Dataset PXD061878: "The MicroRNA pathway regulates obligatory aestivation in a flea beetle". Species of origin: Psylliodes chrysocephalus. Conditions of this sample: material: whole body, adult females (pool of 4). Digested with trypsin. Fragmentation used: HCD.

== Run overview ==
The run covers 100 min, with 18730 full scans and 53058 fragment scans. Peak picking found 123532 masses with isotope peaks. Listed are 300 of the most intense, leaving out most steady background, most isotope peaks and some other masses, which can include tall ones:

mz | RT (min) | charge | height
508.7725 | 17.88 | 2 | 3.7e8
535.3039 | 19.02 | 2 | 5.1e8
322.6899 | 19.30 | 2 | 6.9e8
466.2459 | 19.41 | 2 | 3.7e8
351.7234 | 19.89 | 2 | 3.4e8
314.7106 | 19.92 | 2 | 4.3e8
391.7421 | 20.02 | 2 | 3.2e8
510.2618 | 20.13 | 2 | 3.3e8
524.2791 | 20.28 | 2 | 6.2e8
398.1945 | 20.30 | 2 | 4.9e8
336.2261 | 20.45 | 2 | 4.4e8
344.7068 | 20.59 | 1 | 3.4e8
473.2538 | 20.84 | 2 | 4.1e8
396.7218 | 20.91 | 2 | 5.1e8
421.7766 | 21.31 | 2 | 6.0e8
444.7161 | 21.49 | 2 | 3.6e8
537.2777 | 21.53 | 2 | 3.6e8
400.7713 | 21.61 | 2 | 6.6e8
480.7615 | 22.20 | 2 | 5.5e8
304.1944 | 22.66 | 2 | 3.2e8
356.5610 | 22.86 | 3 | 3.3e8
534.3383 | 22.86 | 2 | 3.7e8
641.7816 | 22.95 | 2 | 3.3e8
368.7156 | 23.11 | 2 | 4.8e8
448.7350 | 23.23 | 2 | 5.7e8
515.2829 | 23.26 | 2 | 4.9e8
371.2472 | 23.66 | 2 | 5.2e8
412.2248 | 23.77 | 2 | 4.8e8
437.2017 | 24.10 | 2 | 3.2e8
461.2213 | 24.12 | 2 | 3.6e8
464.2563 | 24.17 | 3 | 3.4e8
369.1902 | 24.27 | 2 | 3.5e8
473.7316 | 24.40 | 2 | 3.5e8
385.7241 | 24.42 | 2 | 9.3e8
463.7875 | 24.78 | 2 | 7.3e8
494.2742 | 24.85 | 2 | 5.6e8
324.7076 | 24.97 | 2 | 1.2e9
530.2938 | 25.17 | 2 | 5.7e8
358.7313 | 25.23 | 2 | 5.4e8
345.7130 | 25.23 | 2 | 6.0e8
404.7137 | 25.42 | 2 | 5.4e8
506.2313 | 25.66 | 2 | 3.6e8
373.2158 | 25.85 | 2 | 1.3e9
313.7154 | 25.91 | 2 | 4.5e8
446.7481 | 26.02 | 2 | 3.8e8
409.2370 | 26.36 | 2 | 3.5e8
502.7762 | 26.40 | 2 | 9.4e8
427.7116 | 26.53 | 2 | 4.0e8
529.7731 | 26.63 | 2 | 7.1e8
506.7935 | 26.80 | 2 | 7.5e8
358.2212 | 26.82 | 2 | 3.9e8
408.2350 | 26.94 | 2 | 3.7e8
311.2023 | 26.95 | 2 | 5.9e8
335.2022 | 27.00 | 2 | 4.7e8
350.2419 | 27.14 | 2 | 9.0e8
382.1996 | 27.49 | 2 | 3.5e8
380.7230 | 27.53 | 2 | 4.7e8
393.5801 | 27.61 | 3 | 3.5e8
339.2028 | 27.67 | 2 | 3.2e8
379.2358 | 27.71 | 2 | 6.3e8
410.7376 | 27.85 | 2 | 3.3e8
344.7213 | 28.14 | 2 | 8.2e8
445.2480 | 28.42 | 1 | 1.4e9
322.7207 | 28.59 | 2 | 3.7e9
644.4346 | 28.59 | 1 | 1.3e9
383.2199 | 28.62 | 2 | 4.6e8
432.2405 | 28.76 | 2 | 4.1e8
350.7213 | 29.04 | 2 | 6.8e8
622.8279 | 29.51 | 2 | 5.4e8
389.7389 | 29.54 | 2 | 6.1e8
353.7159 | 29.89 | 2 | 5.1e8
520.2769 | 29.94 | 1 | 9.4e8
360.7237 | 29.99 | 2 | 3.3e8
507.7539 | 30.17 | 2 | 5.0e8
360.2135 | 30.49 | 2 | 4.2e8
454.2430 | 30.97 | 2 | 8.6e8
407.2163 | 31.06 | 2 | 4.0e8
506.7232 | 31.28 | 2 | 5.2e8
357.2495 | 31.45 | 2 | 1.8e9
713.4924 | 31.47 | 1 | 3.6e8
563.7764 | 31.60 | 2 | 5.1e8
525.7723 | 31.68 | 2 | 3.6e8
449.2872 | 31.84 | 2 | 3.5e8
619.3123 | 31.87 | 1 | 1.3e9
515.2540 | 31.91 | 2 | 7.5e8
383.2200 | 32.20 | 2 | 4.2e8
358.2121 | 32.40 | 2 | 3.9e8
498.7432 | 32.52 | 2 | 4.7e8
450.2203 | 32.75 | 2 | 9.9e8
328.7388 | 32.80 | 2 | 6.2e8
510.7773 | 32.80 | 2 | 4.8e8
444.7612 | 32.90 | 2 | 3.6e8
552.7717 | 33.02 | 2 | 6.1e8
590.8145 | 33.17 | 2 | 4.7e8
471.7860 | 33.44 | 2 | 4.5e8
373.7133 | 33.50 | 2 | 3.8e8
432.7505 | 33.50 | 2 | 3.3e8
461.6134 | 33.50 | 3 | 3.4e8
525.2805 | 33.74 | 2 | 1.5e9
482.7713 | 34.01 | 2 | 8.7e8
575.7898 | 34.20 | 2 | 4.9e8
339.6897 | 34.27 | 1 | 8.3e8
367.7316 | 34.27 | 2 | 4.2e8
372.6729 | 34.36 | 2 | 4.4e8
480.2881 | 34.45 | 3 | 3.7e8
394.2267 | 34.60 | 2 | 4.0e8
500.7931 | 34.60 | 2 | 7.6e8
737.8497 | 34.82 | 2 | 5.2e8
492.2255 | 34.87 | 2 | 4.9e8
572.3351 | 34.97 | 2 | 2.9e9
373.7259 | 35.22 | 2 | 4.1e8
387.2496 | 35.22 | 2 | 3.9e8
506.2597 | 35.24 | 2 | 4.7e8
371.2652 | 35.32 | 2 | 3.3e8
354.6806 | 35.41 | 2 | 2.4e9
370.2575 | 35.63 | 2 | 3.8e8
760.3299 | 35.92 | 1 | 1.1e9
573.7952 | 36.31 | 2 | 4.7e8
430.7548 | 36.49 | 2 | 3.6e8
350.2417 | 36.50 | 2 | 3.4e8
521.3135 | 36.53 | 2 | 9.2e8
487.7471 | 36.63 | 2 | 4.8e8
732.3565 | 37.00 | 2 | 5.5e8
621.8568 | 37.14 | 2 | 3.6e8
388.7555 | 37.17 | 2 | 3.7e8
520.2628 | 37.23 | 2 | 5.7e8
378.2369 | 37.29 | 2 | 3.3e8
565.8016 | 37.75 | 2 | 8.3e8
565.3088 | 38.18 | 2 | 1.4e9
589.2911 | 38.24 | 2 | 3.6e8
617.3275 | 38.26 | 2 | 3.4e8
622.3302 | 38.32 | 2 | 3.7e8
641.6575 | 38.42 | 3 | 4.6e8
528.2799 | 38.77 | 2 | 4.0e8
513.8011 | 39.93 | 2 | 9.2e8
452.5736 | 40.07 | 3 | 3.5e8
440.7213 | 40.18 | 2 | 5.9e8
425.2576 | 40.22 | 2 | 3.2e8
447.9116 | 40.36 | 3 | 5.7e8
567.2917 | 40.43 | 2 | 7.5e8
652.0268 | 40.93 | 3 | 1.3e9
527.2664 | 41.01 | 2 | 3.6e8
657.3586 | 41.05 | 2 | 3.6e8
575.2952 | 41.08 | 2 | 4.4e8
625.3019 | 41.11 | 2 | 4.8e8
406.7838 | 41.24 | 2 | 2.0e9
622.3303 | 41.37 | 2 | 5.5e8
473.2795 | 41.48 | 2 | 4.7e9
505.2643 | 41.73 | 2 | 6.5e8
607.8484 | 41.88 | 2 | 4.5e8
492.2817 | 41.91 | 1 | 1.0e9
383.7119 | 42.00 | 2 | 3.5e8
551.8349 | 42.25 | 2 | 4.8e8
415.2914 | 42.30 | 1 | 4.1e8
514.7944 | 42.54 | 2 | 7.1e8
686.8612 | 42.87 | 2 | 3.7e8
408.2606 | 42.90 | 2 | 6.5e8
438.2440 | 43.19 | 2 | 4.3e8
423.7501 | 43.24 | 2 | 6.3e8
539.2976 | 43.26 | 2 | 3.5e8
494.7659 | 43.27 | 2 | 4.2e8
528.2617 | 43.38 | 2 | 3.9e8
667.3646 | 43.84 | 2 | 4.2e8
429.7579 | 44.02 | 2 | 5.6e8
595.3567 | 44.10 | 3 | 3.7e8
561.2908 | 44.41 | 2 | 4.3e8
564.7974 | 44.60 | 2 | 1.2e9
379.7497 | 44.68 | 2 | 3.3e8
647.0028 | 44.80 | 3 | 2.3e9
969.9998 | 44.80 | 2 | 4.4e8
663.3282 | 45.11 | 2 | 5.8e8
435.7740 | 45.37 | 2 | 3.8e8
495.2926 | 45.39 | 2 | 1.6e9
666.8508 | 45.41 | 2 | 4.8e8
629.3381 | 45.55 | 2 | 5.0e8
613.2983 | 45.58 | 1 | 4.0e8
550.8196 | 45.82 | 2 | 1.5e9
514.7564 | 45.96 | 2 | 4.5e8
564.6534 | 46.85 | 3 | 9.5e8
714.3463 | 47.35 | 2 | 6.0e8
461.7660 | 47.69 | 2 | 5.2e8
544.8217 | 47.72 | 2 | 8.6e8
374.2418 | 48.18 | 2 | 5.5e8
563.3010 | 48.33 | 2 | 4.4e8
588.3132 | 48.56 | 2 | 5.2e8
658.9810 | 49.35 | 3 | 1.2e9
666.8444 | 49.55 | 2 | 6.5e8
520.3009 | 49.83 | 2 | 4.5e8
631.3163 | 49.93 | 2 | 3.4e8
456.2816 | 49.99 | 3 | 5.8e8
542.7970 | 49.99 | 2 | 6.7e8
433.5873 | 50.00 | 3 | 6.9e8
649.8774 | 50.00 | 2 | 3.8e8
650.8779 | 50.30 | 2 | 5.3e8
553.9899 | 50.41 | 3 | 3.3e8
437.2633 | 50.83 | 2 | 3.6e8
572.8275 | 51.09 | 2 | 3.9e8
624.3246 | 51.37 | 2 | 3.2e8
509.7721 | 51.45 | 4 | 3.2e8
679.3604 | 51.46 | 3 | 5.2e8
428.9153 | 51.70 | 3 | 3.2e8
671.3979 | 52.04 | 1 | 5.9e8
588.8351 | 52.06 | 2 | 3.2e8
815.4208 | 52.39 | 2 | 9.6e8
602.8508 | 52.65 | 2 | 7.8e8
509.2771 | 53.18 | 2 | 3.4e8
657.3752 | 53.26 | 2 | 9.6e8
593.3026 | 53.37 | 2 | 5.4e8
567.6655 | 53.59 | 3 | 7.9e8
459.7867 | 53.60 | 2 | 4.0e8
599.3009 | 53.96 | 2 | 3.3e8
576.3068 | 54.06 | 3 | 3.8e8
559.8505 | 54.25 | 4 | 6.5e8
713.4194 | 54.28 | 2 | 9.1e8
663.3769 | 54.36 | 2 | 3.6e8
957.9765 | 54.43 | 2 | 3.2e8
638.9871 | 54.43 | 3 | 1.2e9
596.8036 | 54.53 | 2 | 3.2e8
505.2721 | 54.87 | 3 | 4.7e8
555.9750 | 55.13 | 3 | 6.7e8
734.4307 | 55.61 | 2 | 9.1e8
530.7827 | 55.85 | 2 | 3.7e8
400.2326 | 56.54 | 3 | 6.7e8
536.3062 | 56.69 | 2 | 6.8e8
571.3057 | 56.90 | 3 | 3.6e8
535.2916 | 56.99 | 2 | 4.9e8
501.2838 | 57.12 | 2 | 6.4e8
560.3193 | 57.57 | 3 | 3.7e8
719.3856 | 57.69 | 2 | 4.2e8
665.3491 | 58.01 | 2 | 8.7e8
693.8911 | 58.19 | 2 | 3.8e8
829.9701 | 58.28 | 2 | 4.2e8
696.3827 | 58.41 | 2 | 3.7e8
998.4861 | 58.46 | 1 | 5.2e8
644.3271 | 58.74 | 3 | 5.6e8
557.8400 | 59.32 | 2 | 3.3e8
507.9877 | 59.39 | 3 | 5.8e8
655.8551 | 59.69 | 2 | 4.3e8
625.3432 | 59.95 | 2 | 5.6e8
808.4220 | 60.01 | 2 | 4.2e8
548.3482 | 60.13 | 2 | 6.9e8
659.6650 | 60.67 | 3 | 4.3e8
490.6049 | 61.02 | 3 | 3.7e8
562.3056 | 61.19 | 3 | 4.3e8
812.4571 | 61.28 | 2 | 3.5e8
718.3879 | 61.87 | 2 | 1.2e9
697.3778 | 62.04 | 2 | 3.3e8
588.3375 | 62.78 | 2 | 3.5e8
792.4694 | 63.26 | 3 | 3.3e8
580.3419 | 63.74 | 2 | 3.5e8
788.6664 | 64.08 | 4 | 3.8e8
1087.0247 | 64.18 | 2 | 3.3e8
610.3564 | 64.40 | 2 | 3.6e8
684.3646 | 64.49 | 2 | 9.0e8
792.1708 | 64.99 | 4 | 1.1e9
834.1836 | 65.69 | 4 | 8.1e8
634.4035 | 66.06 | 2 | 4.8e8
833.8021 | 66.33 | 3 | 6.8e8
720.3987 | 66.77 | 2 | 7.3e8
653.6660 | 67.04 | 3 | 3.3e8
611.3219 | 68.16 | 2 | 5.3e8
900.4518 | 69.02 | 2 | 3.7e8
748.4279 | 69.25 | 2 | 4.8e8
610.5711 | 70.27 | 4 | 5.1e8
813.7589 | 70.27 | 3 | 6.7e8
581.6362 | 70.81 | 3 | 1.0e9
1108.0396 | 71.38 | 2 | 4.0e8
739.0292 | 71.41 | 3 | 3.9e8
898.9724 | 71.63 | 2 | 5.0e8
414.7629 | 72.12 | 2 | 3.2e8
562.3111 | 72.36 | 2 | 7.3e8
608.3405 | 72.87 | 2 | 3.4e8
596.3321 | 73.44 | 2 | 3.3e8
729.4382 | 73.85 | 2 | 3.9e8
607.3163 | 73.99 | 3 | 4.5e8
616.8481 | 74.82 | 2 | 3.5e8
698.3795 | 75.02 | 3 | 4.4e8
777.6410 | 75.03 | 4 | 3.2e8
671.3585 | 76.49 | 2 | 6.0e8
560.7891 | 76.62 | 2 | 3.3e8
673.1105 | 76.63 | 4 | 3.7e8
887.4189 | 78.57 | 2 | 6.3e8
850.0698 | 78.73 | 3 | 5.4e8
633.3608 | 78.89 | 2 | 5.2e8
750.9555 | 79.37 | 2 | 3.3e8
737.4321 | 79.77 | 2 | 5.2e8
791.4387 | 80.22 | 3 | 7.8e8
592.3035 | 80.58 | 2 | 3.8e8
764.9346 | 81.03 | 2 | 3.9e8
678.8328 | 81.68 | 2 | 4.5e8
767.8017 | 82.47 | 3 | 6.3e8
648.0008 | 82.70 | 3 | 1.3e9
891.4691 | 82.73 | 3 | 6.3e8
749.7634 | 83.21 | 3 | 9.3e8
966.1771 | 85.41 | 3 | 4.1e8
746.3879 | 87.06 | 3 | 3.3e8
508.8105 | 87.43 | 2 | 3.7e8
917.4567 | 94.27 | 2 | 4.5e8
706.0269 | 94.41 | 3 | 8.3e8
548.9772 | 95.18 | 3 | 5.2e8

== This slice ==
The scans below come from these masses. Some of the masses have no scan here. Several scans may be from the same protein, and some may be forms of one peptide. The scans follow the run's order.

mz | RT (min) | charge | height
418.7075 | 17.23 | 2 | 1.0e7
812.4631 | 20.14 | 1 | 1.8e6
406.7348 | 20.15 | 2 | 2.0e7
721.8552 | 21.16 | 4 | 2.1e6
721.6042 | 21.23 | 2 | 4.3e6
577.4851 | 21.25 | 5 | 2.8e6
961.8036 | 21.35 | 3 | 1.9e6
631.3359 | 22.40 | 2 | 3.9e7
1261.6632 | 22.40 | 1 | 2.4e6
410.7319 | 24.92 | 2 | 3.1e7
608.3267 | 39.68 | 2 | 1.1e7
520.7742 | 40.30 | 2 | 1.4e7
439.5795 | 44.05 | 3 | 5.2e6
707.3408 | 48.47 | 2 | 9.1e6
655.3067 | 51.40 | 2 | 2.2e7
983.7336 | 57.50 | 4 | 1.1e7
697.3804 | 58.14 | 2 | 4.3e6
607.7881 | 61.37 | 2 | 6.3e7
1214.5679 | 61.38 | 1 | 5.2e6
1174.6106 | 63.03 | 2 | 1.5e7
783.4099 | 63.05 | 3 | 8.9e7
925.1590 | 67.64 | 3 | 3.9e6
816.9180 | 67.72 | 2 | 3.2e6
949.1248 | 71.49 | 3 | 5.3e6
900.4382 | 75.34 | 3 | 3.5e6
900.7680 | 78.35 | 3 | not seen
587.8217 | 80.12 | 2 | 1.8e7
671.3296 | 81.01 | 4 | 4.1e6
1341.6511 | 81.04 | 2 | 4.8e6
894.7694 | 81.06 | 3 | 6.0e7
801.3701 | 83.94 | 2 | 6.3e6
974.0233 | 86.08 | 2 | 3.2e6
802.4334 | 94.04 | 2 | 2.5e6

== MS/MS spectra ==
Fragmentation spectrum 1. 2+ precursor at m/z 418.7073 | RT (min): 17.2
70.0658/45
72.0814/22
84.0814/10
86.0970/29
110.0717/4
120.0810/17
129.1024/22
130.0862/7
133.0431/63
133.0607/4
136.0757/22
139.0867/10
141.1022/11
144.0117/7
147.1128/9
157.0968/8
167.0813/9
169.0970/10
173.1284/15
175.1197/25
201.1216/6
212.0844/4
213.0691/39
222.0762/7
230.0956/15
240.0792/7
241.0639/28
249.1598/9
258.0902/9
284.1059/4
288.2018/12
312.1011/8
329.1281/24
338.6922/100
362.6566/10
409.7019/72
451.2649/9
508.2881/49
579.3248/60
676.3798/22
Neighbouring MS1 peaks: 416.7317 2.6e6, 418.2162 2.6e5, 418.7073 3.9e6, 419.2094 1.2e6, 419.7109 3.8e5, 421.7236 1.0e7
Labelled peaks: y1 +R (175.1197), y2 +I (288.2018), y3 +Y (451.2649), y4 +G (508.2881), y5 +A (579.3248), y6 +P (676.3798), y6^2 (338.6922), b2 +C(+57.02)P (258.0902), b3 +A (329.1281), b2-H2O (240.0792), a1 (133.0431), a2 (230.0956), p-H2O^2 (409.7019), int PA-CO (141.1022), int PA (169.0970), P immonium (70.0658), L/I immonium (86.0970), Y immonium (136.0757)
Best hit: C(+57.02)PAGYIR
Est. probability: 0.99
Alternatives: none in contention

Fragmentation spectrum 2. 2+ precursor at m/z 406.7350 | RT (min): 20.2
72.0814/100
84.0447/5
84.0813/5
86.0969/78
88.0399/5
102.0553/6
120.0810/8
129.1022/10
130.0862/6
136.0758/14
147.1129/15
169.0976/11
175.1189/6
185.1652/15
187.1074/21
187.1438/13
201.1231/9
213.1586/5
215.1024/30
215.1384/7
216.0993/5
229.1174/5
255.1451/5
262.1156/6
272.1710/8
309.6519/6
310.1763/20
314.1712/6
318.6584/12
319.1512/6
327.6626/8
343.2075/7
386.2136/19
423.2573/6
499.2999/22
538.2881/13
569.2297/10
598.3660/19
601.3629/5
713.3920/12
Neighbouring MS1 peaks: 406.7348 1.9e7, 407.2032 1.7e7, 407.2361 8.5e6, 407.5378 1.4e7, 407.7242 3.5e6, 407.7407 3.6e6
Labelled peaks: y1 +R (175.1189), y2 +P (272.1710), y3 +N (386.2136), y4 +L (499.2999), b3 +AIE (314.1712), y2-NH3 (255.1451), E-H2O immonium (84.0447), L/I immonium (86.0969), E immonium (102.0553)
Best hit: AIELNPR
Est. probability: 0.90
Alternatives: none in contention

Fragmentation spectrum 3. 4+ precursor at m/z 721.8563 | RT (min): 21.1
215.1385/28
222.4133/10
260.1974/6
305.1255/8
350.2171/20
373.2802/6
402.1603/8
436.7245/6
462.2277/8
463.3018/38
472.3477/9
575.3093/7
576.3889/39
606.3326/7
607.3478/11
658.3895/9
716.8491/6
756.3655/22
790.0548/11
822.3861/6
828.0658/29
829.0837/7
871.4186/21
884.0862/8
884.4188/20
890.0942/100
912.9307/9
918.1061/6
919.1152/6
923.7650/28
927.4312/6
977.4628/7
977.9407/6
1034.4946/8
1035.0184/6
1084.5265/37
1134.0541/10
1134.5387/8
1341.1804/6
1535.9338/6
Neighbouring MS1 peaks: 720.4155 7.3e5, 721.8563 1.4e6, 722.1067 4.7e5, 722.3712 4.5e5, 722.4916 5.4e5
Labelled peaks: y5 (606.3326), y7^2 +EH (436.7245), y14^2 (884.4188), y15^2 +G (912.9307), y16^2 +E (977.4628), y18^2 +TI (1084.5265), y19^2 +V (1134.0541), y19^3 (756.3655), y20^3 +T (790.0548), y21^3 +N (828.0658), y23^3 +GE (890.0942), y24^3 +T (923.7650), b2 +LT (215.1385), p-H2O^4 (716.8491), int TGEN (402.1603)
Best hit: LTGENTVTIEGKHEEKEDEHGQVFR at M+2
Est. probability: 0.90
Alternatives: none in contention

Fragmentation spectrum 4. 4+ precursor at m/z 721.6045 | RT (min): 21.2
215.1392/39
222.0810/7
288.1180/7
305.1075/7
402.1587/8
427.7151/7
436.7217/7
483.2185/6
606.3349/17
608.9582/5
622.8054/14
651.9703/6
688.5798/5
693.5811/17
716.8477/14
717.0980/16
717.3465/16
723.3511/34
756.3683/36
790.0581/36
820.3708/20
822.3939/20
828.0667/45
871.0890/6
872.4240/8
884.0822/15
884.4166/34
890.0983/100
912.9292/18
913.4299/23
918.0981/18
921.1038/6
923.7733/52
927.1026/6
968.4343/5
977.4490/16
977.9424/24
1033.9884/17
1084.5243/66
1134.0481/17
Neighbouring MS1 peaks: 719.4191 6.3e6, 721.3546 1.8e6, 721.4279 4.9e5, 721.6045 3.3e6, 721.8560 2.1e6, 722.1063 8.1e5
Labelled peaks: y5 (606.3349), y7 +EH (872.4240), y7^2 (436.7217), y10^2 +KED (622.8054), y13^2 +HEE (820.3708), y14^2 +K (884.4166), y15^2 +G (912.9292), y15^3 (608.9582), y16^2 +E (977.4490), y16^3 (651.9703), y17^2 +I (1033.9884), y18^2 +T (1084.5243), y18^3 (723.3511), y19^2 +V (1134.0481), y19^3 (756.3683), y20^3 +T (790.0581), y21^3 +N (828.0667), y22^3 +E (871.0890), y23^3 +G (890.0983), y24^3 +T (923.7733), b2 +LT (215.1392), y7-H2O^2 (427.7151), y16-H2O^2 (968.4343), p-H2O^4 (716.8477), p-NH3^4 (717.0980), int TGE (288.1180), int TGEN (402.1587), p-NH3^4+i (717.3465), y15^2+i (913.4299), y16^2+i (977.9424)
Best hit: LTGENTVTIEGKHEEKEDEHGQVFR at M+1
Est. probability: 0.98
Alternatives: none in contention

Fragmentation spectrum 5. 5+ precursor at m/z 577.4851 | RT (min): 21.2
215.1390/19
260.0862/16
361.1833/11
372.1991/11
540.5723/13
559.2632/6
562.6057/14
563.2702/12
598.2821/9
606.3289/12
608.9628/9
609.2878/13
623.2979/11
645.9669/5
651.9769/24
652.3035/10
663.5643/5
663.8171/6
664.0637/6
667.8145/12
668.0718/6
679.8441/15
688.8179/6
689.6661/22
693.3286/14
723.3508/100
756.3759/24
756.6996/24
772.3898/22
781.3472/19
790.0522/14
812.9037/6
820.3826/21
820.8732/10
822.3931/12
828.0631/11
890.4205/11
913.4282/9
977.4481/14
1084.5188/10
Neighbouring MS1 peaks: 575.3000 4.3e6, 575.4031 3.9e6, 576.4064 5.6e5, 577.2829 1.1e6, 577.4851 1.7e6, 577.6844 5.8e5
Labelled peaks: y5 (606.3289), y6^2 +H (372.1991), y13^2 (820.3826), y15^3 +GK (608.9628), y16^2 +E (977.4481), y16^3 (651.9769), y17^3 +I (689.6661), y18^2 +T (1084.5188), y18^3 (723.3508), y19^3 +V (756.3759), y20^3 +T (790.0522), y21^3 +N (828.0631), b2 +LT (215.1390), b6-H2O (598.2821)
Best hit: LTGENTVTIEGKHEEKEDEHGQVFR at M+1
Est. probability: 0.90
Alternatives: none in contention

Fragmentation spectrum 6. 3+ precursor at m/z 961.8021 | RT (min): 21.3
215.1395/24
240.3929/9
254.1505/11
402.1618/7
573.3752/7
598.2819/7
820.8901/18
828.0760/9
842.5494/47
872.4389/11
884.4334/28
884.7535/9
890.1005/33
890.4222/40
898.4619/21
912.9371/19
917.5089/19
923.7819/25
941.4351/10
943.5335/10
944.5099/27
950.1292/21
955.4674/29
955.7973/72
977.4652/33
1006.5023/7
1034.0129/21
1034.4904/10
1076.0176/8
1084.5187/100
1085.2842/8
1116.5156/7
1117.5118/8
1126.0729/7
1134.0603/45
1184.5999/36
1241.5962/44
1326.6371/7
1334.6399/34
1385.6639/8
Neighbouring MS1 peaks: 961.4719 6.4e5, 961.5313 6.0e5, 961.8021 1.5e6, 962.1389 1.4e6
Labelled peaks: y7 (872.4389), y9 +ED (1116.5156), y14^2 (884.4334), y15^2 +G (912.9371), y16^2 +E (977.4652), y17^2 +I (1034.0129), y18^2 +T (1084.5187), y19^2 +V (1134.0603), y20^2 +T (1184.5999), y21^2 +N (1241.5962), y23^2 +GE (1334.6399), y23^3 (890.1005), y24^3 +T (923.7819), b2 +LT (215.1395), y18-NH3^2 (1076.0176), b3-H2O (254.1505), b6-H2O (598.2819), p-H2O^3 (955.4674), p-NH3^3 (955.7973), int TGEN (402.1618), y9+i (1117.5118)
Best hit: LTGENTVTIEGKHEEKEDEHGQVFR at M+1
Est. probability: 0.90
Alternatives: none in contention

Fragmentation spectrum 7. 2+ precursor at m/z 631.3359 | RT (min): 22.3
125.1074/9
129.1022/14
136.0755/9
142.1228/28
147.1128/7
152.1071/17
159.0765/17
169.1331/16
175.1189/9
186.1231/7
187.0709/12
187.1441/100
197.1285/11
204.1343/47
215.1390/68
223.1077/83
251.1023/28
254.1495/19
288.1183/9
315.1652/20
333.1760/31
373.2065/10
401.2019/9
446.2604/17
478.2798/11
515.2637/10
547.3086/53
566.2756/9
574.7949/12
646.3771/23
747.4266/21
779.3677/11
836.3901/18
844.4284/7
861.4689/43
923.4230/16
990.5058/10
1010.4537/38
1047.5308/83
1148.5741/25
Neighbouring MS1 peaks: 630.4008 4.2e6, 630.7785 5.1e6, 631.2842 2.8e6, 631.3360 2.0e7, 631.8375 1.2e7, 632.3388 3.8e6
Labelled peaks: y1 +K (147.1128), y2 +G (204.1343), y3 +E (333.1760), y4 +I (446.2604), y5 +T (547.3086), y6 +V (646.3771), y7 +T (747.4266), y8 +N (861.4689), y9 +E (990.5058), y10 +G (1047.5308), y11 +T (1148.5741), y11^2 (574.7949), b2 +LT (215.1390), b4 +GE (401.2019), y1-H2O (129.1022), y2-H2O (186.1231), y3-H2O (315.1652), y10-H2O^2 (515.2637), y11-NH3^2 (566.2756), b2-H2O (197.1285), b3-H2O (254.1495), a2 (187.1441), a4 (373.2065), int TG (159.0765), int GE (187.0709), int TGE (288.1183)
Best hit: LTGENTVTIEGK
Est. probability: 0.99
Alternatives: none in contention

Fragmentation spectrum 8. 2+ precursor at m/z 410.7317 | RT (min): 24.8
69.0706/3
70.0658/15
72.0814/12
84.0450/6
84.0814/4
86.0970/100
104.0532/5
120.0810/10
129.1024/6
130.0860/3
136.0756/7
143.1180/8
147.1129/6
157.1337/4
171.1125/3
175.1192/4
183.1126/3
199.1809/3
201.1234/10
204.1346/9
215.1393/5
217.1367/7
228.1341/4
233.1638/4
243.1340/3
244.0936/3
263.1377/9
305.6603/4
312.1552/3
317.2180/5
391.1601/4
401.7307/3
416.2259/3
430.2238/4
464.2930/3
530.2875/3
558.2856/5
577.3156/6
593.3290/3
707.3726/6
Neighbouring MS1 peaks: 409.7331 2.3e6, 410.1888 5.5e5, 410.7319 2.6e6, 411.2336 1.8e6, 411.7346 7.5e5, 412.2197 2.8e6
Labelled peaks: y1 +K (147.1129), y2 +G (204.1346), y3 +L (317.2180), y5 +EF (593.3290), y6 +N (707.3726), b2 +IN (228.1341), y1-H2O (129.1024), y1-NH3 (130.0860), p-H2O^2 (401.7307), int LG-CO (143.1180), int LG (171.1125), int NE (244.0936), int NEF (391.1601), E-H2O immonium (84.0450), K-NH3 immonium (84.0814), L/I immonium (86.0970), F immonium (120.0810)
Best hit: INEFLGK
Est. probability: 0.99
Alternatives: none in contention

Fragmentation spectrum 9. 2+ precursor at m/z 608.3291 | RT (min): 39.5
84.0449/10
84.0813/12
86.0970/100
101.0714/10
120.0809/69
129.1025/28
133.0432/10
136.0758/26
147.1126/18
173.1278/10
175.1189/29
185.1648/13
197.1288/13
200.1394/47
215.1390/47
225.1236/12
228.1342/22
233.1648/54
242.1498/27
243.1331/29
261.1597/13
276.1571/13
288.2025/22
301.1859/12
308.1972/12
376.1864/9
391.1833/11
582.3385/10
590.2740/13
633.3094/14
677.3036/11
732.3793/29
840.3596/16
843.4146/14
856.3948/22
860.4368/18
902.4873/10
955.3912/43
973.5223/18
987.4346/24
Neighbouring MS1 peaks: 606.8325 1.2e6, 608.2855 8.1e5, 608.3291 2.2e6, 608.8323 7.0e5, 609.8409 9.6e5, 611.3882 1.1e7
Labelled peaks: y1 +K (147.1126), y2 +E (276.1571), y3 +D (391.1833), y5 +EI (633.3094), y6 +V (732.3793), y7 +Q (860.4368), y8 +I (973.5223), b2 +EI (243.1331), y1-H2O (129.1025), y7-NH3 (843.4146), b2-H2O (225.1236), a2 (215.1390), E-H2O immonium (84.0449), K-NH3 immonium (84.0813), L/I immonium (86.0970), Q immonium (101.0714)
Best hit: EIIQVEIDEK
Est. probability: 0.99
Alternatives: none in contention

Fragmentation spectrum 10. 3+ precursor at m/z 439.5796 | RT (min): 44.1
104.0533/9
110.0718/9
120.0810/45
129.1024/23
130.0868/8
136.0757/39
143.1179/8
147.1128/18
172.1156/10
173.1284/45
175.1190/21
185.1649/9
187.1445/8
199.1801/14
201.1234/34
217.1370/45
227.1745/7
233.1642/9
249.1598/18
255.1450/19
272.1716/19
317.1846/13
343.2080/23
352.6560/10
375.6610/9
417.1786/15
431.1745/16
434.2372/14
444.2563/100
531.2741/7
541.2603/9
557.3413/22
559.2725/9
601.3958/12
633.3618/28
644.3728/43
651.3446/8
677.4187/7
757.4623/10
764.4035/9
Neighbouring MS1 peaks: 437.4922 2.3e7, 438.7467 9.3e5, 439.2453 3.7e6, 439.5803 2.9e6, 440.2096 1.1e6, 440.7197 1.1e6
Labelled peaks: y1 +R (175.1190), y2 +P (272.1716), y3 +A (343.2080), y4 +T (444.2563), y5 +I (557.3413), y6 +S (644.3728), y7 +L (757.4623), b2 +LS (201.1234), b6 (559.2725), y2-NH3 (255.1450), b6-H2O (541.2603), a2 (173.1284), a6 (531.2741)
Best hit: LSSDGVLSITAPR at M+1
Est. probability: 0.99
Alternatives: none in contention

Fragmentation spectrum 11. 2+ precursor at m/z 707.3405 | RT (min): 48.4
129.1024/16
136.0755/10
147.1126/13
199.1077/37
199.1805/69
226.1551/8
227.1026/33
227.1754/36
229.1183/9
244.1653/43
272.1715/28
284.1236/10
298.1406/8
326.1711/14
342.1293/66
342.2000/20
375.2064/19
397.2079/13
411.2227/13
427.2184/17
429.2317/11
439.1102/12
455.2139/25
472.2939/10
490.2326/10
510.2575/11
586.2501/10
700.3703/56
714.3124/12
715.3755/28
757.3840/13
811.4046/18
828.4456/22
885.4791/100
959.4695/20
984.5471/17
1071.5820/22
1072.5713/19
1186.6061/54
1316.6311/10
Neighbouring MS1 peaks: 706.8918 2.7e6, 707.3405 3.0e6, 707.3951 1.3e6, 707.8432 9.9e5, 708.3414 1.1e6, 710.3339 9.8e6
Labelled peaks: y1 +K (147.1126), y2 +P (244.1653), y3 +M (375.2064), y4 +D (490.2326), y6 +PI (700.3703), y8 +MQ (959.4695), y11 +EDL (1316.6311), b2 +PE (227.1026), b3 +D (342.1293), b4 +L (455.2139), b5 +M (586.2501), b6 +Q (714.3124), y1-H2O (129.1024), y2-H2O (226.1551), y7-NH3 (811.4046), a2 (199.1077), a4 (427.2184), int DL (229.1183), int PID (326.1711)
Best hit: PEDLMQPIDMPK
Est. probability: 0.99
Alternatives: none in contention

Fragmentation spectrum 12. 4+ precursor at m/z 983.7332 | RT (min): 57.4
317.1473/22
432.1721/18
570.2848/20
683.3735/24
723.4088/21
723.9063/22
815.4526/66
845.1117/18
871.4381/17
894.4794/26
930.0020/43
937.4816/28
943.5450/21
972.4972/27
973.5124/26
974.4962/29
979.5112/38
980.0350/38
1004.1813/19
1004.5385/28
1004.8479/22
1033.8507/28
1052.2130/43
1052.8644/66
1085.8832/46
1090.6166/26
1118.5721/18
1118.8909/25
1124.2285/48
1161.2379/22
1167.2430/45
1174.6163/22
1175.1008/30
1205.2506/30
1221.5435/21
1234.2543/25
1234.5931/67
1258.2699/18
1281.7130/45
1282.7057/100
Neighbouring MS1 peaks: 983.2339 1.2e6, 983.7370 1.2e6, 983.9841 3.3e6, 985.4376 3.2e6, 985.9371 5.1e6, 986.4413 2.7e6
Labelled peaks: y7 (815.4526), y8 +K (943.5450), y9 +F (1090.6166), y12^2 +VQQ (723.4088), y15^2 +NLD (894.4794), y16^2 +A (930.0020), y20^2 (1174.6163), y22^3 +GK (845.1117), y24^3 +NY (937.4816), y26^3 +TV (1004.1813), y28^3 +GS (1052.2130), y29^3 +T (1085.8832), y30^3 +D (1124.2285), y32^3 +DQ (1205.2506), y33^3 +S (1234.2543), b4 (317.1473), b5 +D (432.1721), y12^2+i (723.9063), y33^3+i (1234.5931)
Best hit: SAASDQDTGSTVNYGKDQFVANLDVQQFKPEEITVK at M+2
Est. probability: 0.85
Alternatives: none in contention

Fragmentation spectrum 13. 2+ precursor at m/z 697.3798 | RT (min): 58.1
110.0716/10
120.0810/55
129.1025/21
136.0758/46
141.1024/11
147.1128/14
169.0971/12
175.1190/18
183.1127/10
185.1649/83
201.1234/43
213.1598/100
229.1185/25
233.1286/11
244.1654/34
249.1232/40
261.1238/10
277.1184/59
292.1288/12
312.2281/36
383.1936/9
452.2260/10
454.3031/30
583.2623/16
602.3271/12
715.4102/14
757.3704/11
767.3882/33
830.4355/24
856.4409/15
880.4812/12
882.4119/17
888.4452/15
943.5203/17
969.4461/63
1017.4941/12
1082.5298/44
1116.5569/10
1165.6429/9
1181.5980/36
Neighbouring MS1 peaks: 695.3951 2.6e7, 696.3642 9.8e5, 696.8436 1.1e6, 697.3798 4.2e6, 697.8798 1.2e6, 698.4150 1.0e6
Labelled peaks: y1 +K (147.1128), y6 (767.3882), y7 +I (880.4812), y10 +ATL (1165.6429), b2 +EV (229.1185), y1-H2O (129.1025), b4-H2O (383.1936), a2 (201.1234), Y immonium (136.0758)
Best hit: EVATLIENLYTK
Est. probability: 0.90
Alternatives: none in contention

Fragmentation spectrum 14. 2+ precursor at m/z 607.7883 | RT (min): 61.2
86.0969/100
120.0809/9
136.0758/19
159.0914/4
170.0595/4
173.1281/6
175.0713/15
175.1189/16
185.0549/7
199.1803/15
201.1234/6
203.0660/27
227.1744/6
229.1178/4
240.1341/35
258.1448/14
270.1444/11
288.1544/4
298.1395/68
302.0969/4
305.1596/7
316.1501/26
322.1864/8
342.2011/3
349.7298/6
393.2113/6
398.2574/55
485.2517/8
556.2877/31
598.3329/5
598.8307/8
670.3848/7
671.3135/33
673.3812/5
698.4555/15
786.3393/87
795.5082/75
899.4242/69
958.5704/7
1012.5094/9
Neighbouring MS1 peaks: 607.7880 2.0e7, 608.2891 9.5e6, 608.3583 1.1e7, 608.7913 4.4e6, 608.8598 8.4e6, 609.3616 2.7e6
Labelled peaks: y1 +R (175.1189), y2 +F (322.1864), y3 +Y (485.2517), y4 +A (556.2877), y5 +D (671.3135), y6 +D (786.3393), y7 +L (899.4242), y8 +L (1012.5094), b2 +DS (203.0660), b3 +L (316.1501), y2-NH3 (305.1596), b2-H2O (185.0549), b3-H2O (298.1395), a2 (175.0713), a3 (288.1544), int SL-CO (173.1281), int LL-CO (199.1803), int SL (201.1234), int LL (227.1744), int LD (229.1178), int DDA (302.0969), int LLD (342.2011), L/I immonium (86.0969), F immonium (120.0809), Y immonium (136.0758)
Best hit: DSLLDDAYFR
Est. probability: 0.99
Alternatives: none in contention
Likely also present: GSLYPPLSLIR, charge 2, m/z 608.36; its peaks: b3 (258.1448), y6 (698.4555), y7 (795.5082), y8 (958.5704)

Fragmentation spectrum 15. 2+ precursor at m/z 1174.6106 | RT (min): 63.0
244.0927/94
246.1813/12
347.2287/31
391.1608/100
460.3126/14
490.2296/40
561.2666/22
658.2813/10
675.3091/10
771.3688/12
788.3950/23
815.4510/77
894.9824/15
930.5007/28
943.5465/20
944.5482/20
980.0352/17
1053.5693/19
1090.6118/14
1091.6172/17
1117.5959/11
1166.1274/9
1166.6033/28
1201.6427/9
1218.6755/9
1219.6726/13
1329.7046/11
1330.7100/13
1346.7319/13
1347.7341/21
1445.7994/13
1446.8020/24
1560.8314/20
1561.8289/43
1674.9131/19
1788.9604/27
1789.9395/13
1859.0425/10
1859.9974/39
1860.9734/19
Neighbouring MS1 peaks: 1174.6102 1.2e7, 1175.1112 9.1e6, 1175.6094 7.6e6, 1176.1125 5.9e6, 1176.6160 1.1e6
Labelled peaks: y2 +VK (246.1813), y3 +T (347.2287), y4 +I (460.3126), y7 +PEE (815.4510), y8 +K (943.5465), y9 +F (1090.6118), y10 +Q (1218.6755), y11 +Q (1346.7319), y12 +V (1445.7994), y13 +D (1560.8314), b2 +DQ (244.0927), b3 +F (391.1608), b4 +V (490.2296), b5 +A (561.2666), b6 +N (675.3091), b7 +L (788.3950), y10-NH3 (1201.6427), y11-NH3 (1329.7046), b6-NH3 (658.2813), b7-NH3 (771.3688), y8+i (944.5482), y9+i (1091.6172), y10+i (1219.6726), y11-NH3+i (1330.7100), y11+i (1347.7341)
Best hit: DQFVANLDVQQFKPEEITVK
Est. probability: 0.99
Alternatives: none in contention

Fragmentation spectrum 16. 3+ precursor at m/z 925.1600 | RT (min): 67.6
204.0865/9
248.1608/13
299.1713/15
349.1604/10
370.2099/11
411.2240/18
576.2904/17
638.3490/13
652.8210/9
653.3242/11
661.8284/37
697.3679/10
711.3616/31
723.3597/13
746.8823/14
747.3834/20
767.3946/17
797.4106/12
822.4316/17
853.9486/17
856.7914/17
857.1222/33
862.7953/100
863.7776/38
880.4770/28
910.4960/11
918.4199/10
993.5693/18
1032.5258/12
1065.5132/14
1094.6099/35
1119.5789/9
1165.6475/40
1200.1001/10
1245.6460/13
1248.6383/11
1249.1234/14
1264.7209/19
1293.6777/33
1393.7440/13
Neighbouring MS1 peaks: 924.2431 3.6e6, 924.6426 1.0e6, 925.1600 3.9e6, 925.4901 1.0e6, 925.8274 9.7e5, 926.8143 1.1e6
Labelled peaks: y2 +TK (248.1608), y3 +Y (411.2240), y5 +NL (638.3490), y6 +E (767.3946), y7 +I (880.4770), y8 +L (993.5693), y9 +T (1094.6099), y10 +A (1165.6475), y11 +V (1264.7209), y23^2 (1293.6777), y23^3 (862.7953), int PGGH (349.1604), int PGGHNL (576.2904)
Best hit: SVPGGHNLFVQDKEVATLIENLYTK at M+1
Est. probability: 0.90
Alternatives: none in contention

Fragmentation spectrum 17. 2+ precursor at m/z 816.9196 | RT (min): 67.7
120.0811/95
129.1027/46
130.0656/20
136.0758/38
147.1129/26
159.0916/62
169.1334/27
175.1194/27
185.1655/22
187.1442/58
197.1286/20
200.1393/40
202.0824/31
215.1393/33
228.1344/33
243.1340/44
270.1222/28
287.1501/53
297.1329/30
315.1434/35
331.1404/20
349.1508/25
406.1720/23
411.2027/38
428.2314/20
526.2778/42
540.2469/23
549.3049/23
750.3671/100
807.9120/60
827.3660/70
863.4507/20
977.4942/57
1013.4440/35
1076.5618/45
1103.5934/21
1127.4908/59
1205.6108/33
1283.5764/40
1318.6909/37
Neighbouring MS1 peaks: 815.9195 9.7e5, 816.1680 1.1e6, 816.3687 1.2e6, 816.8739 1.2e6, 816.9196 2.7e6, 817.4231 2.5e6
Labelled peaks: y1 +K (147.1129), y6 (750.3671), y7 +L (863.4507), y8 +N (977.4942), y9 +V (1076.5618), y10 +E (1205.6108), y11 +L (1318.6909), b2 +QW (315.1434), b3 +L (428.2314), y1-H2O (129.1027), b2-H2O (297.1329), b3-NH3 (411.2027), b4-NH3 (540.2469), a2 (287.1501), p-H2O^2 (807.9120), int NL-CO (200.1393), int LE-CO (215.1393), int NL (228.1344), int LE (243.1340), F immonium (120.0811), W immonium (159.0916)
Best hit: QWLEVNLPTEFEK
Est. probability: 0.99
Alternatives: none in contention
Likely also present: NSFGVNWGEDGFFR, charge 2, m/z 816.37; its peaks: y1 (175.1194), b2 (202.0824), b3 (349.1508), b4 (406.1720), y4 (526.2778), y7 (827.3660), y8 (1013.4440), y9 (1127.4908), y11 (1283.5764)

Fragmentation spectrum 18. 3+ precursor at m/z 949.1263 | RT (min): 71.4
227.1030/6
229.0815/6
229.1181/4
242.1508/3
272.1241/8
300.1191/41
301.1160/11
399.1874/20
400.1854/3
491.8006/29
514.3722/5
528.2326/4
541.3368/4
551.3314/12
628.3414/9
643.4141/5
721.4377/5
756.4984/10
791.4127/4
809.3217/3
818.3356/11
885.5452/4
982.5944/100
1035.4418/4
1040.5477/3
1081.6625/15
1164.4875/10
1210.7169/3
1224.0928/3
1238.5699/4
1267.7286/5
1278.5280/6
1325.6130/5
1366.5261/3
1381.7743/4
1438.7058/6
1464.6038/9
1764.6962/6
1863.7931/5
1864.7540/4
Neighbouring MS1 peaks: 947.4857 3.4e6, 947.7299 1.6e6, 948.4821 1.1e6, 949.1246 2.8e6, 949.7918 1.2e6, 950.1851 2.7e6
Labelled peaks: y4 (514.3722), y5 +E (643.4141), y6 +I (756.4984), y7 +E (885.5452), y8 +P (982.5944), y8^2 (491.8006), y9 +V (1081.6625), y9^2 (541.3368), y10 +E (1210.7169), y11 +G (1267.7286), y12 +N (1381.7743), y22^2 (1224.0928), b2 +(+42.01)-AD (229.0815), b3 +A (300.1191), b4 +V (399.1874), b5 +E (528.2326), b10 (1035.4418), b11 +E (1164.4875), b12 +N (1278.5280), b14 +GE (1464.6038), b16^2 +NG (818.3356), b17 +E (1764.6962), b18 +V (1863.7931), b16-H2O^2 (809.3217), a3 (272.1241), int PE (227.1030), int VE (229.1181), int ENG (301.1160), int NGEV (400.1854)
Best hit: (+42.01)-ADAVEQNGHAENGENGEVPEIELIIR
Est. probability: 0.99
Alternatives: none in contention

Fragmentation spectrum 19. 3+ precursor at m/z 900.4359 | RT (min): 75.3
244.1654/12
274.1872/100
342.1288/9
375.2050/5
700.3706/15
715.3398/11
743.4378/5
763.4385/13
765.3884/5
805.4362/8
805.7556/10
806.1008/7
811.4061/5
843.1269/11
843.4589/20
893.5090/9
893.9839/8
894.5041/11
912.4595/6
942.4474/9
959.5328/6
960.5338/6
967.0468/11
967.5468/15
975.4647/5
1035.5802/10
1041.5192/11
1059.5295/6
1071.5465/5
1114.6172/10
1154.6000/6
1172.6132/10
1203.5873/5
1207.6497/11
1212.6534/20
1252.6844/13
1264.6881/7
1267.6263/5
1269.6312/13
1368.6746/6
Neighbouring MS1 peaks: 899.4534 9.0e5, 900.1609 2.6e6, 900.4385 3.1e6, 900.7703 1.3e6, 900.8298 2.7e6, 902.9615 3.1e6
Labelled peaks: y2 +PK (244.1654), y3 +M (375.2050), y6 +PID (700.3706), y8 +M(+15.99)Q (975.4647), y12^2 (715.3398), b8 (942.4474), b9 +V (1041.5192), b10 +L (1154.6000), b11 +D (1269.6312), y7-NH3 (811.4061), int DPE (342.1288)
Best hit: IMDQHFGLVLDPEDLM(+15.99)QPIDMPK at M+1
Est. probability: 0.90
Alternatives: none in contention

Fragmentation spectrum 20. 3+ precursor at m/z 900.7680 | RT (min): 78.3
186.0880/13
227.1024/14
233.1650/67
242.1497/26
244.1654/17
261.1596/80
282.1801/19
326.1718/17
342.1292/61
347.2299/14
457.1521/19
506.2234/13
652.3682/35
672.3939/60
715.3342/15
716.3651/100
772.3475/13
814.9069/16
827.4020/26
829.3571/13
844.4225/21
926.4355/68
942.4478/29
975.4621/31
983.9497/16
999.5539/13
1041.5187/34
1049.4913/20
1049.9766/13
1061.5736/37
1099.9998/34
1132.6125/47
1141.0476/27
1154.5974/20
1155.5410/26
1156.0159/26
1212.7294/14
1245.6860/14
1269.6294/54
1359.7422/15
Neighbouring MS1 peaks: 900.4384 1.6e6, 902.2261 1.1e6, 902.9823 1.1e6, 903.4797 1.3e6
Labelled peaks: y2 +PK (244.1654), y4 +DM(+15.99) (506.2234), y6 +PI (716.3651), y7 +Q (844.4225), y8 +M (975.4621), y12^2 (715.3342), b6 (772.3475), b7 +G (829.3571), b8 +L (942.4478), b9 +V (1041.5187), b10 +L (1154.5974), b11 +D (1269.6294), y6-CH4SO (652.3682), y7-NH3 (827.4020), int LDP (326.1718), int DPE (342.1292)
Best hit: IMDQHFGLVLDPEDLMQPIDM(+15.99)PK at M+2
Est. probability: 0.99
Alternatives: none in contention

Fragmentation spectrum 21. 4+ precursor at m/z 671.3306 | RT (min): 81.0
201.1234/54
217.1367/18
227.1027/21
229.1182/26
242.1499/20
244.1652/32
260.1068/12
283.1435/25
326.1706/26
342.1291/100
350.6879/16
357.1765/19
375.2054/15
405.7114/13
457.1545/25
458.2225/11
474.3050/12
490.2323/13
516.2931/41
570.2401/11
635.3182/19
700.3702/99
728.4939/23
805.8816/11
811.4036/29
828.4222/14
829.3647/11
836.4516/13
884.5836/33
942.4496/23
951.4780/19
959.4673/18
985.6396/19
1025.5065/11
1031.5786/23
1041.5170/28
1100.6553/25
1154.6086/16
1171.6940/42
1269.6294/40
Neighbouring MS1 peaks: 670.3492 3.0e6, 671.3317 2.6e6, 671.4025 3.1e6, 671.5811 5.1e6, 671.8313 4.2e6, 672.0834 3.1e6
Against scan 11, the neutral mass is about 1268.63 Da heavier. Recurring here: scan 11's y2, y3, y4, y6 and y8.
Labelled peaks: y2 +PK (244.1652), y3 +M (375.2054), y4 +D (490.2323), y6 +PI (700.3702), y6^2 (350.6879), y7 +Q (828.4222), y8 +M (959.4673), b7 (829.3647), b8 +L (942.4496), b9 +V (1041.5170), b10 +L (1154.6086), b11 +D (1269.6294), b11^2 (635.3182), b14^2 +PED (805.8816), y7-NH3 (811.4036), y7-H2O^2 (405.7114), a2 (217.1367), int LD-CO (201.1234), int PE (227.1027), int LD (229.1182), int MQ (260.1068), int LDP (326.1706), int DPE (342.1291), int DPED (457.1545)
Best hit: IMDQHFGLVLDPEDLMQPIDMPK
Est. probability: 0.99
Alternatives: none in contention
Likely also present: GIADTGVLELLLK, charge 2, m/z 671.40; its peaks: b3 (242.1499), b4 (357.1765), b5 (458.2225), y6 (728.4939), y8 (884.5836), y10 (1100.6553), y11 (1171.6940)

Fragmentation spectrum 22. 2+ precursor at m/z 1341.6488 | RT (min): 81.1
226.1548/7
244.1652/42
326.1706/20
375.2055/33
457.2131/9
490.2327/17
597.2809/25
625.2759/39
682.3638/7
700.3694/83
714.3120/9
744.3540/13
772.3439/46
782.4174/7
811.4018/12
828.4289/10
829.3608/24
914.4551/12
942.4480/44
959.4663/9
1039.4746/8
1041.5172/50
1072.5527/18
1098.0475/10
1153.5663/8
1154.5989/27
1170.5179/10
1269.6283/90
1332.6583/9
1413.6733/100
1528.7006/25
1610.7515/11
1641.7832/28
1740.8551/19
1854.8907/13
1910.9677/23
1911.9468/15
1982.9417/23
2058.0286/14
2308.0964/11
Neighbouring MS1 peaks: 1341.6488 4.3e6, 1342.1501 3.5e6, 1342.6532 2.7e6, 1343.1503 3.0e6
The same neutral mass as scan 21, at another charge and at about the same time. Recurring here: that scan's b10, b11, y2, y3, y4, y6, y7 and y8.
Labelled peaks: y2 +PK (244.1652), y3 +M (375.2055), y4 +D (490.2327), y6 +PI (700.3694), y7 +Q (828.4289), y8 +M (959.4663), y9 +L (1072.5527), y12 +PED (1413.6733), y13 +D (1528.7006), y14 +L (1641.7832), y15 +V (1740.8551), y17 +GL (1910.9677), y18 +F (2058.0286), y19^2 +H (1098.0475), b5 (625.2759), b6 +F (772.3439), b7 +G (829.3608), b8 +L (942.4480), b9 +V (1041.5172), b10 +L (1154.5989), b11 +D (1269.6283), b14 +PED (1610.7515), b16 +LM (1854.8907), b17 +Q (1982.9417), b20 +PID (2308.0964), y2-H2O (226.1548), y6-H2O (682.3638), y7-NH3 (811.4018), y20-NH3^2 (1153.5663), a5 (597.2809), a6 (744.3540), a8 (914.4551), int LDP (326.1706), int PIDM (457.2131), int PEDLMQ (714.3120)
Best hit: IMDQHFGLVLDPEDLMQPIDMPK
Est. probability: 0.99
Alternatives: none in contention

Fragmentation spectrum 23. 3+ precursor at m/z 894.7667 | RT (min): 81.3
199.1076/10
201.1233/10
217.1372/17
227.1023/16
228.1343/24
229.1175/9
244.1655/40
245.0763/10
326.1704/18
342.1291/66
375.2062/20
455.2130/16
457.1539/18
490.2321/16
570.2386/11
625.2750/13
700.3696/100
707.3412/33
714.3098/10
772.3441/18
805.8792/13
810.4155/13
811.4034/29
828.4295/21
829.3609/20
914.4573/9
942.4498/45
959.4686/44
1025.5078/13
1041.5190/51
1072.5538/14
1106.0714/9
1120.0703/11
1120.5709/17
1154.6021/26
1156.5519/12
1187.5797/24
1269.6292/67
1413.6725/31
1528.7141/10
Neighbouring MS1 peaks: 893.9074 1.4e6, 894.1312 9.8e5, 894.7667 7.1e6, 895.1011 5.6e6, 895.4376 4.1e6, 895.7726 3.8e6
The same neutral mass as scan 22, in a different charge state and at about the same time. Recurring here: scan 22's y3, y4, y6, y7, y8, y9, y12 and y13.
Labelled peaks: y2 +PK (244.1655), y3 +M (375.2062), y4 +D (490.2321), y6 +PI (700.3696), y7 +Q (828.4295), y8 +M (959.4686), y9 +L (1072.5538), y10 +D (1187.5797), y12 +PE (1413.6725), y12^2 (707.3412), y13 +D (1528.7141), b5 (625.2750), b6 +F (772.3441), b7 +G (829.3609), b8 +L (942.4498), b9 +V (1041.5190), b10 +L (1154.6021), b11 +D (1269.6292), b14^2 +PED (805.8792), y7-H2O (810.4155), y7-NH3 (811.4034), a2 (217.1372), a8 (914.4573), int PE-CO (199.1076), int LD-CO (201.1233), int PE (227.1023), int LD (229.1175), int ED (245.0763), int LDP (326.1704), int DPE (342.1291), int LDPE (455.2130), int DPED (457.1539), int PEDLMQ (714.3098)
Best hit: IMDQHFGLVLDPEDLMQPIDMPK
Est. probability: 0.99
Alternatives: none in contention

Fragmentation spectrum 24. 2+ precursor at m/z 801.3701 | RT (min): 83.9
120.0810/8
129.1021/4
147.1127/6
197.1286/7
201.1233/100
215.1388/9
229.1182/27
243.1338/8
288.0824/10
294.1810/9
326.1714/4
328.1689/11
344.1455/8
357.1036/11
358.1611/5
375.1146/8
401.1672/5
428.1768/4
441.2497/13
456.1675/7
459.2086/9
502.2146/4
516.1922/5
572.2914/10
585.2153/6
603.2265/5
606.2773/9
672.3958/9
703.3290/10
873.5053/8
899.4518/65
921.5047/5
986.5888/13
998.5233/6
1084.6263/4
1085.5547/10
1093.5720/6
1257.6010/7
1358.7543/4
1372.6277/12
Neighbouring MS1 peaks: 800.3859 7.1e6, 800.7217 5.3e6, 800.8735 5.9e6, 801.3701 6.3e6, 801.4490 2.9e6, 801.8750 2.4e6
Labelled peaks: none
Best hit: no peptide assigned
Some peaks fit a peptide that may have been co-isolated: DIDGDSVPVMMFFK, charge 2, m/z 800.87; its peaks: y1 (147.1127), b2 (229.1182), y2 (294.1810), b3 (344.1455), b4 (401.1672), y3 (441.2497), b5 (516.1922), y4 (572.2914), b6 (603.2265), y5 (703.3290), y7 (899.4518), y8 (998.5233), y9 (1085.5547), y11 (1257.6010), y12 (1372.6277)

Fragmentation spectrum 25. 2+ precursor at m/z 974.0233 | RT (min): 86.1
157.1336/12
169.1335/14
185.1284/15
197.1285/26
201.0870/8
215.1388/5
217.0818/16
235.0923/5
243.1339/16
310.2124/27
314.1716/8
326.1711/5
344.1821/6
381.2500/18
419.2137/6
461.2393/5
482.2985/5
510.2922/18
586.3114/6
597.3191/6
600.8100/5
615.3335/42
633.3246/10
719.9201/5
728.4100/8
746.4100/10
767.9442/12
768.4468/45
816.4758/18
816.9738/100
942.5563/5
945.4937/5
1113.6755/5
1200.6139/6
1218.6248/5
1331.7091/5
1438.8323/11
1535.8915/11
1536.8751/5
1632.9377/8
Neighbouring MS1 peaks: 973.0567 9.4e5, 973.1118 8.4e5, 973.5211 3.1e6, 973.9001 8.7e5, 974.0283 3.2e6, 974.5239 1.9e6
Labelled peaks: y2 +ES (235.0923), y4 +LA (419.2137), y6 +PV (615.3335), b2 +IE (243.1339), b5 +LET (586.3114), b8 +PVY (945.4937), b11 +TTA (1218.6248), b12 +I (1331.7091), y2-H2O (217.0818), y6-H2O (597.3191), b11-H2O (1200.6139), a2 (215.1388), int IPV (310.2124), int LAE (314.1716), int LET-H2O (326.1711), int LET (344.1821), int AIPV (381.2500), int TPVY (461.2393), int PVLAE (510.2922), int PVYTTA (633.3246)
Best hit: IELETPVYTTAIPVLAES at M+1
Est. probability: 0.90
Alternatives: none in contention

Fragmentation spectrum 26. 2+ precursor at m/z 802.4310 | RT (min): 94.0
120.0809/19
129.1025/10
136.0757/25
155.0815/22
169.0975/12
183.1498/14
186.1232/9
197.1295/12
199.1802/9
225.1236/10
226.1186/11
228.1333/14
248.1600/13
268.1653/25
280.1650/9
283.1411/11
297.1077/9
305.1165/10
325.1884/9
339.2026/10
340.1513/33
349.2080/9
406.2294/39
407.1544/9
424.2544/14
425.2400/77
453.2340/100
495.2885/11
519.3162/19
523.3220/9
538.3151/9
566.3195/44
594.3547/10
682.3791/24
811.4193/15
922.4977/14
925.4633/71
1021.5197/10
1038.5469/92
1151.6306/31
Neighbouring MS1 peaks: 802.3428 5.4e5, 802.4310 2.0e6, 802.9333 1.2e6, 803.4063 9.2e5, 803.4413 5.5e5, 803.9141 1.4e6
Labelled peaks: y2 +TK (248.1600), y3 +T (349.2080), y4 +G (406.2294), y5 +L (519.3162), y6 +Y (682.3791), y7 +E (811.4193), y8 +N (925.4633), y9 +L (1038.5469), y10 +L (1151.6306), b2 +(-17.03)-QL (225.1236), b3 +D (340.1513), b4 +L (453.2340), b5 +L (566.3195), y1-H2O (129.1025), y9-NH3 (1021.5197), a2 (197.1295), a4 (425.2400), int LN (228.1333), int NEY (407.1544), Y immonium (136.0757)
Best hit: (-17.03)-QLDLLLNEYLGTTK
Est. probability: 0.99
Alternatives: none in contention

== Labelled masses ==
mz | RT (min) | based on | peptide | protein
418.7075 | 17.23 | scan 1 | C(+57.02)PAGYIR | SHSP domain-containing protein (A0A9P0D5B1)
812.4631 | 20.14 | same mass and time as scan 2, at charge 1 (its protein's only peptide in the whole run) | AIELNPR | dolichyl-phosphate-mannose--protein mannosyltransferase (A0A9P0G6G4) (rests on one peptide)
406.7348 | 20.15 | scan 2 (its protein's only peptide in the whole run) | AIELNPR | dolichyl-phosphate-mannose--protein mannosyltransferase (A0A9P0G6G4) (rests on one peptide)
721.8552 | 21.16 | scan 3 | LTGENTVTIEGKHEEKEDEHGQVFR at M+2 | SHSP domain-containing protein (A0A9P0D5B1)
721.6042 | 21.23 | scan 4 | LTGENTVTIEGKHEEKEDEHGQVFR at M+1 | SHSP domain-containing protein (A0A9P0D5B1)
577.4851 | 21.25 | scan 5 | LTGENTVTIEGKHEEKEDEHGQVFR at M+1 | SHSP domain-containing protein (A0A9P0D5B1)
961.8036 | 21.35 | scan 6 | LTGENTVTIEGKHEEKEDEHGQVFR at M+1 | SHSP domain-containing protein (A0A9P0D5B1)
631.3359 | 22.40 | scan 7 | LTGENTVTIEGK | SHSP domain-containing protein (A0A9P0D5B1)
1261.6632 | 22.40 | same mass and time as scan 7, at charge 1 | LTGENTVTIEGK | SHSP domain-containing protein (A0A9P0D5B1)
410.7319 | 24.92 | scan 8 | INEFLGK | CLIC N-terminal domain-containing protein (A0A9P0CY72)
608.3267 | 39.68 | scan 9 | EIIQVEIDEK | Spermidine synthase (A0A9P0GBG0)
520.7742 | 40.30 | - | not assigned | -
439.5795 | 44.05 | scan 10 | LSSDGVLSITAPR at M+1 | SHSP domain-containing protein (A0A9P0D5B1)
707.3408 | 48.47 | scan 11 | PEDLMQPIDMPK | SHSP domain-containing protein (A0A9P0D5B1)
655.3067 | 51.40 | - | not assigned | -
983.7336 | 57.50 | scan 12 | SAASDQDTGSTVNYGKDQFVANLDVQQFKPEEITVK at M+2 | SHSP domain-containing protein (A0A9P0D5B1)
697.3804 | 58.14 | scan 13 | EVATLIENLYTK | CLIC N-terminal domain-containing protein (A0A9P0CY72)
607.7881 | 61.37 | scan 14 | DSLLDDAYFR | SHSP domain-containing protein (A0A9P0D5B1)
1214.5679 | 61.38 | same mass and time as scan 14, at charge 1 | DSLLDDAYFR | SHSP domain-containing protein (A0A9P0D5B1)
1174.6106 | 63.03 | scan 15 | DQFVANLDVQQFKPEEITVK | SHSP domain-containing protein (A0A9P0D5B1)
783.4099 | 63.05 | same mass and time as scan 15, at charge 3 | DQFVANLDVQQFKPEEITVK | SHSP domain-containing protein (A0A9P0D5B1)
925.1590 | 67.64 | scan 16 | SVPGGHNLFVQDKEVATLIENLYTK at M+1 | CLIC N-terminal domain-containing protein (A0A9P0CY72)
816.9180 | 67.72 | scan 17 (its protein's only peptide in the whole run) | QWLEVNLPTEFEK | Density-regulated protein (A0A9P0CJG9) (rests on one peptide)
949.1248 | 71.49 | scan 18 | (+42.01)-ADAVEQNGHAENGENGEVPEIELIIR | CLIC N-terminal domain-containing protein (A0A9P0CY72)
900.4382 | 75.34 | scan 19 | IMDQHFGLVLDPEDLM(+15.99)QPIDMPK at M+1 | SHSP domain-containing protein (A0A9P0D5B1)
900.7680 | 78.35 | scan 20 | IMDQHFGLVLDPEDLMQPIDM(+15.99)PK at M+2 | SHSP domain-containing protein (A0A9P0D5B1)
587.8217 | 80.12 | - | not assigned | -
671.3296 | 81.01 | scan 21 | IMDQHFGLVLDPEDLMQPIDMPK | SHSP domain-containing protein (A0A9P0D5B1)
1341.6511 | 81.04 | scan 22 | IMDQHFGLVLDPEDLMQPIDMPK | SHSP domain-containing protein (A0A9P0D5B1)
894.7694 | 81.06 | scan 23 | IMDQHFGLVLDPEDLMQPIDMPK | SHSP domain-containing protein (A0A9P0D5B1)
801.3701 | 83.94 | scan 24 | not assigned | -
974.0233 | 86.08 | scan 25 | IELETPVYTTAIPVLAES at M+1 | CLIC N-terminal domain-containing protein (A0A9P0CY72)
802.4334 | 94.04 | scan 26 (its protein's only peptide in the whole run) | (-17.03)-QLDLLLNEYLGTTK | CHK kinase-like domain-containing protein (A0A9P0D6R0) (rests on one peptide)

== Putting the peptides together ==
- Scans 1, 3, 4, 5, 6, 7, 10, 11, 12, 14, 15, 19, 20, 21, 22 and 23: 9 peptides of SHSP domain-containing protein (PSYICH_LOCUS12577, A0A9P0D5B1). These scans cover residues 10-19, 24-46, 51-57, 61-121 and 142-154 of its 185 residues.
- Scans 8, 13, 16, 18 and 25: 5 peptides of CLIC N-terminal domain-containing protein (PSYICH_LOCUS9145, A0A9P0CY72). These scans cover residues 2-27, 106-130, 157-163 and 246-263 of its 263 residues.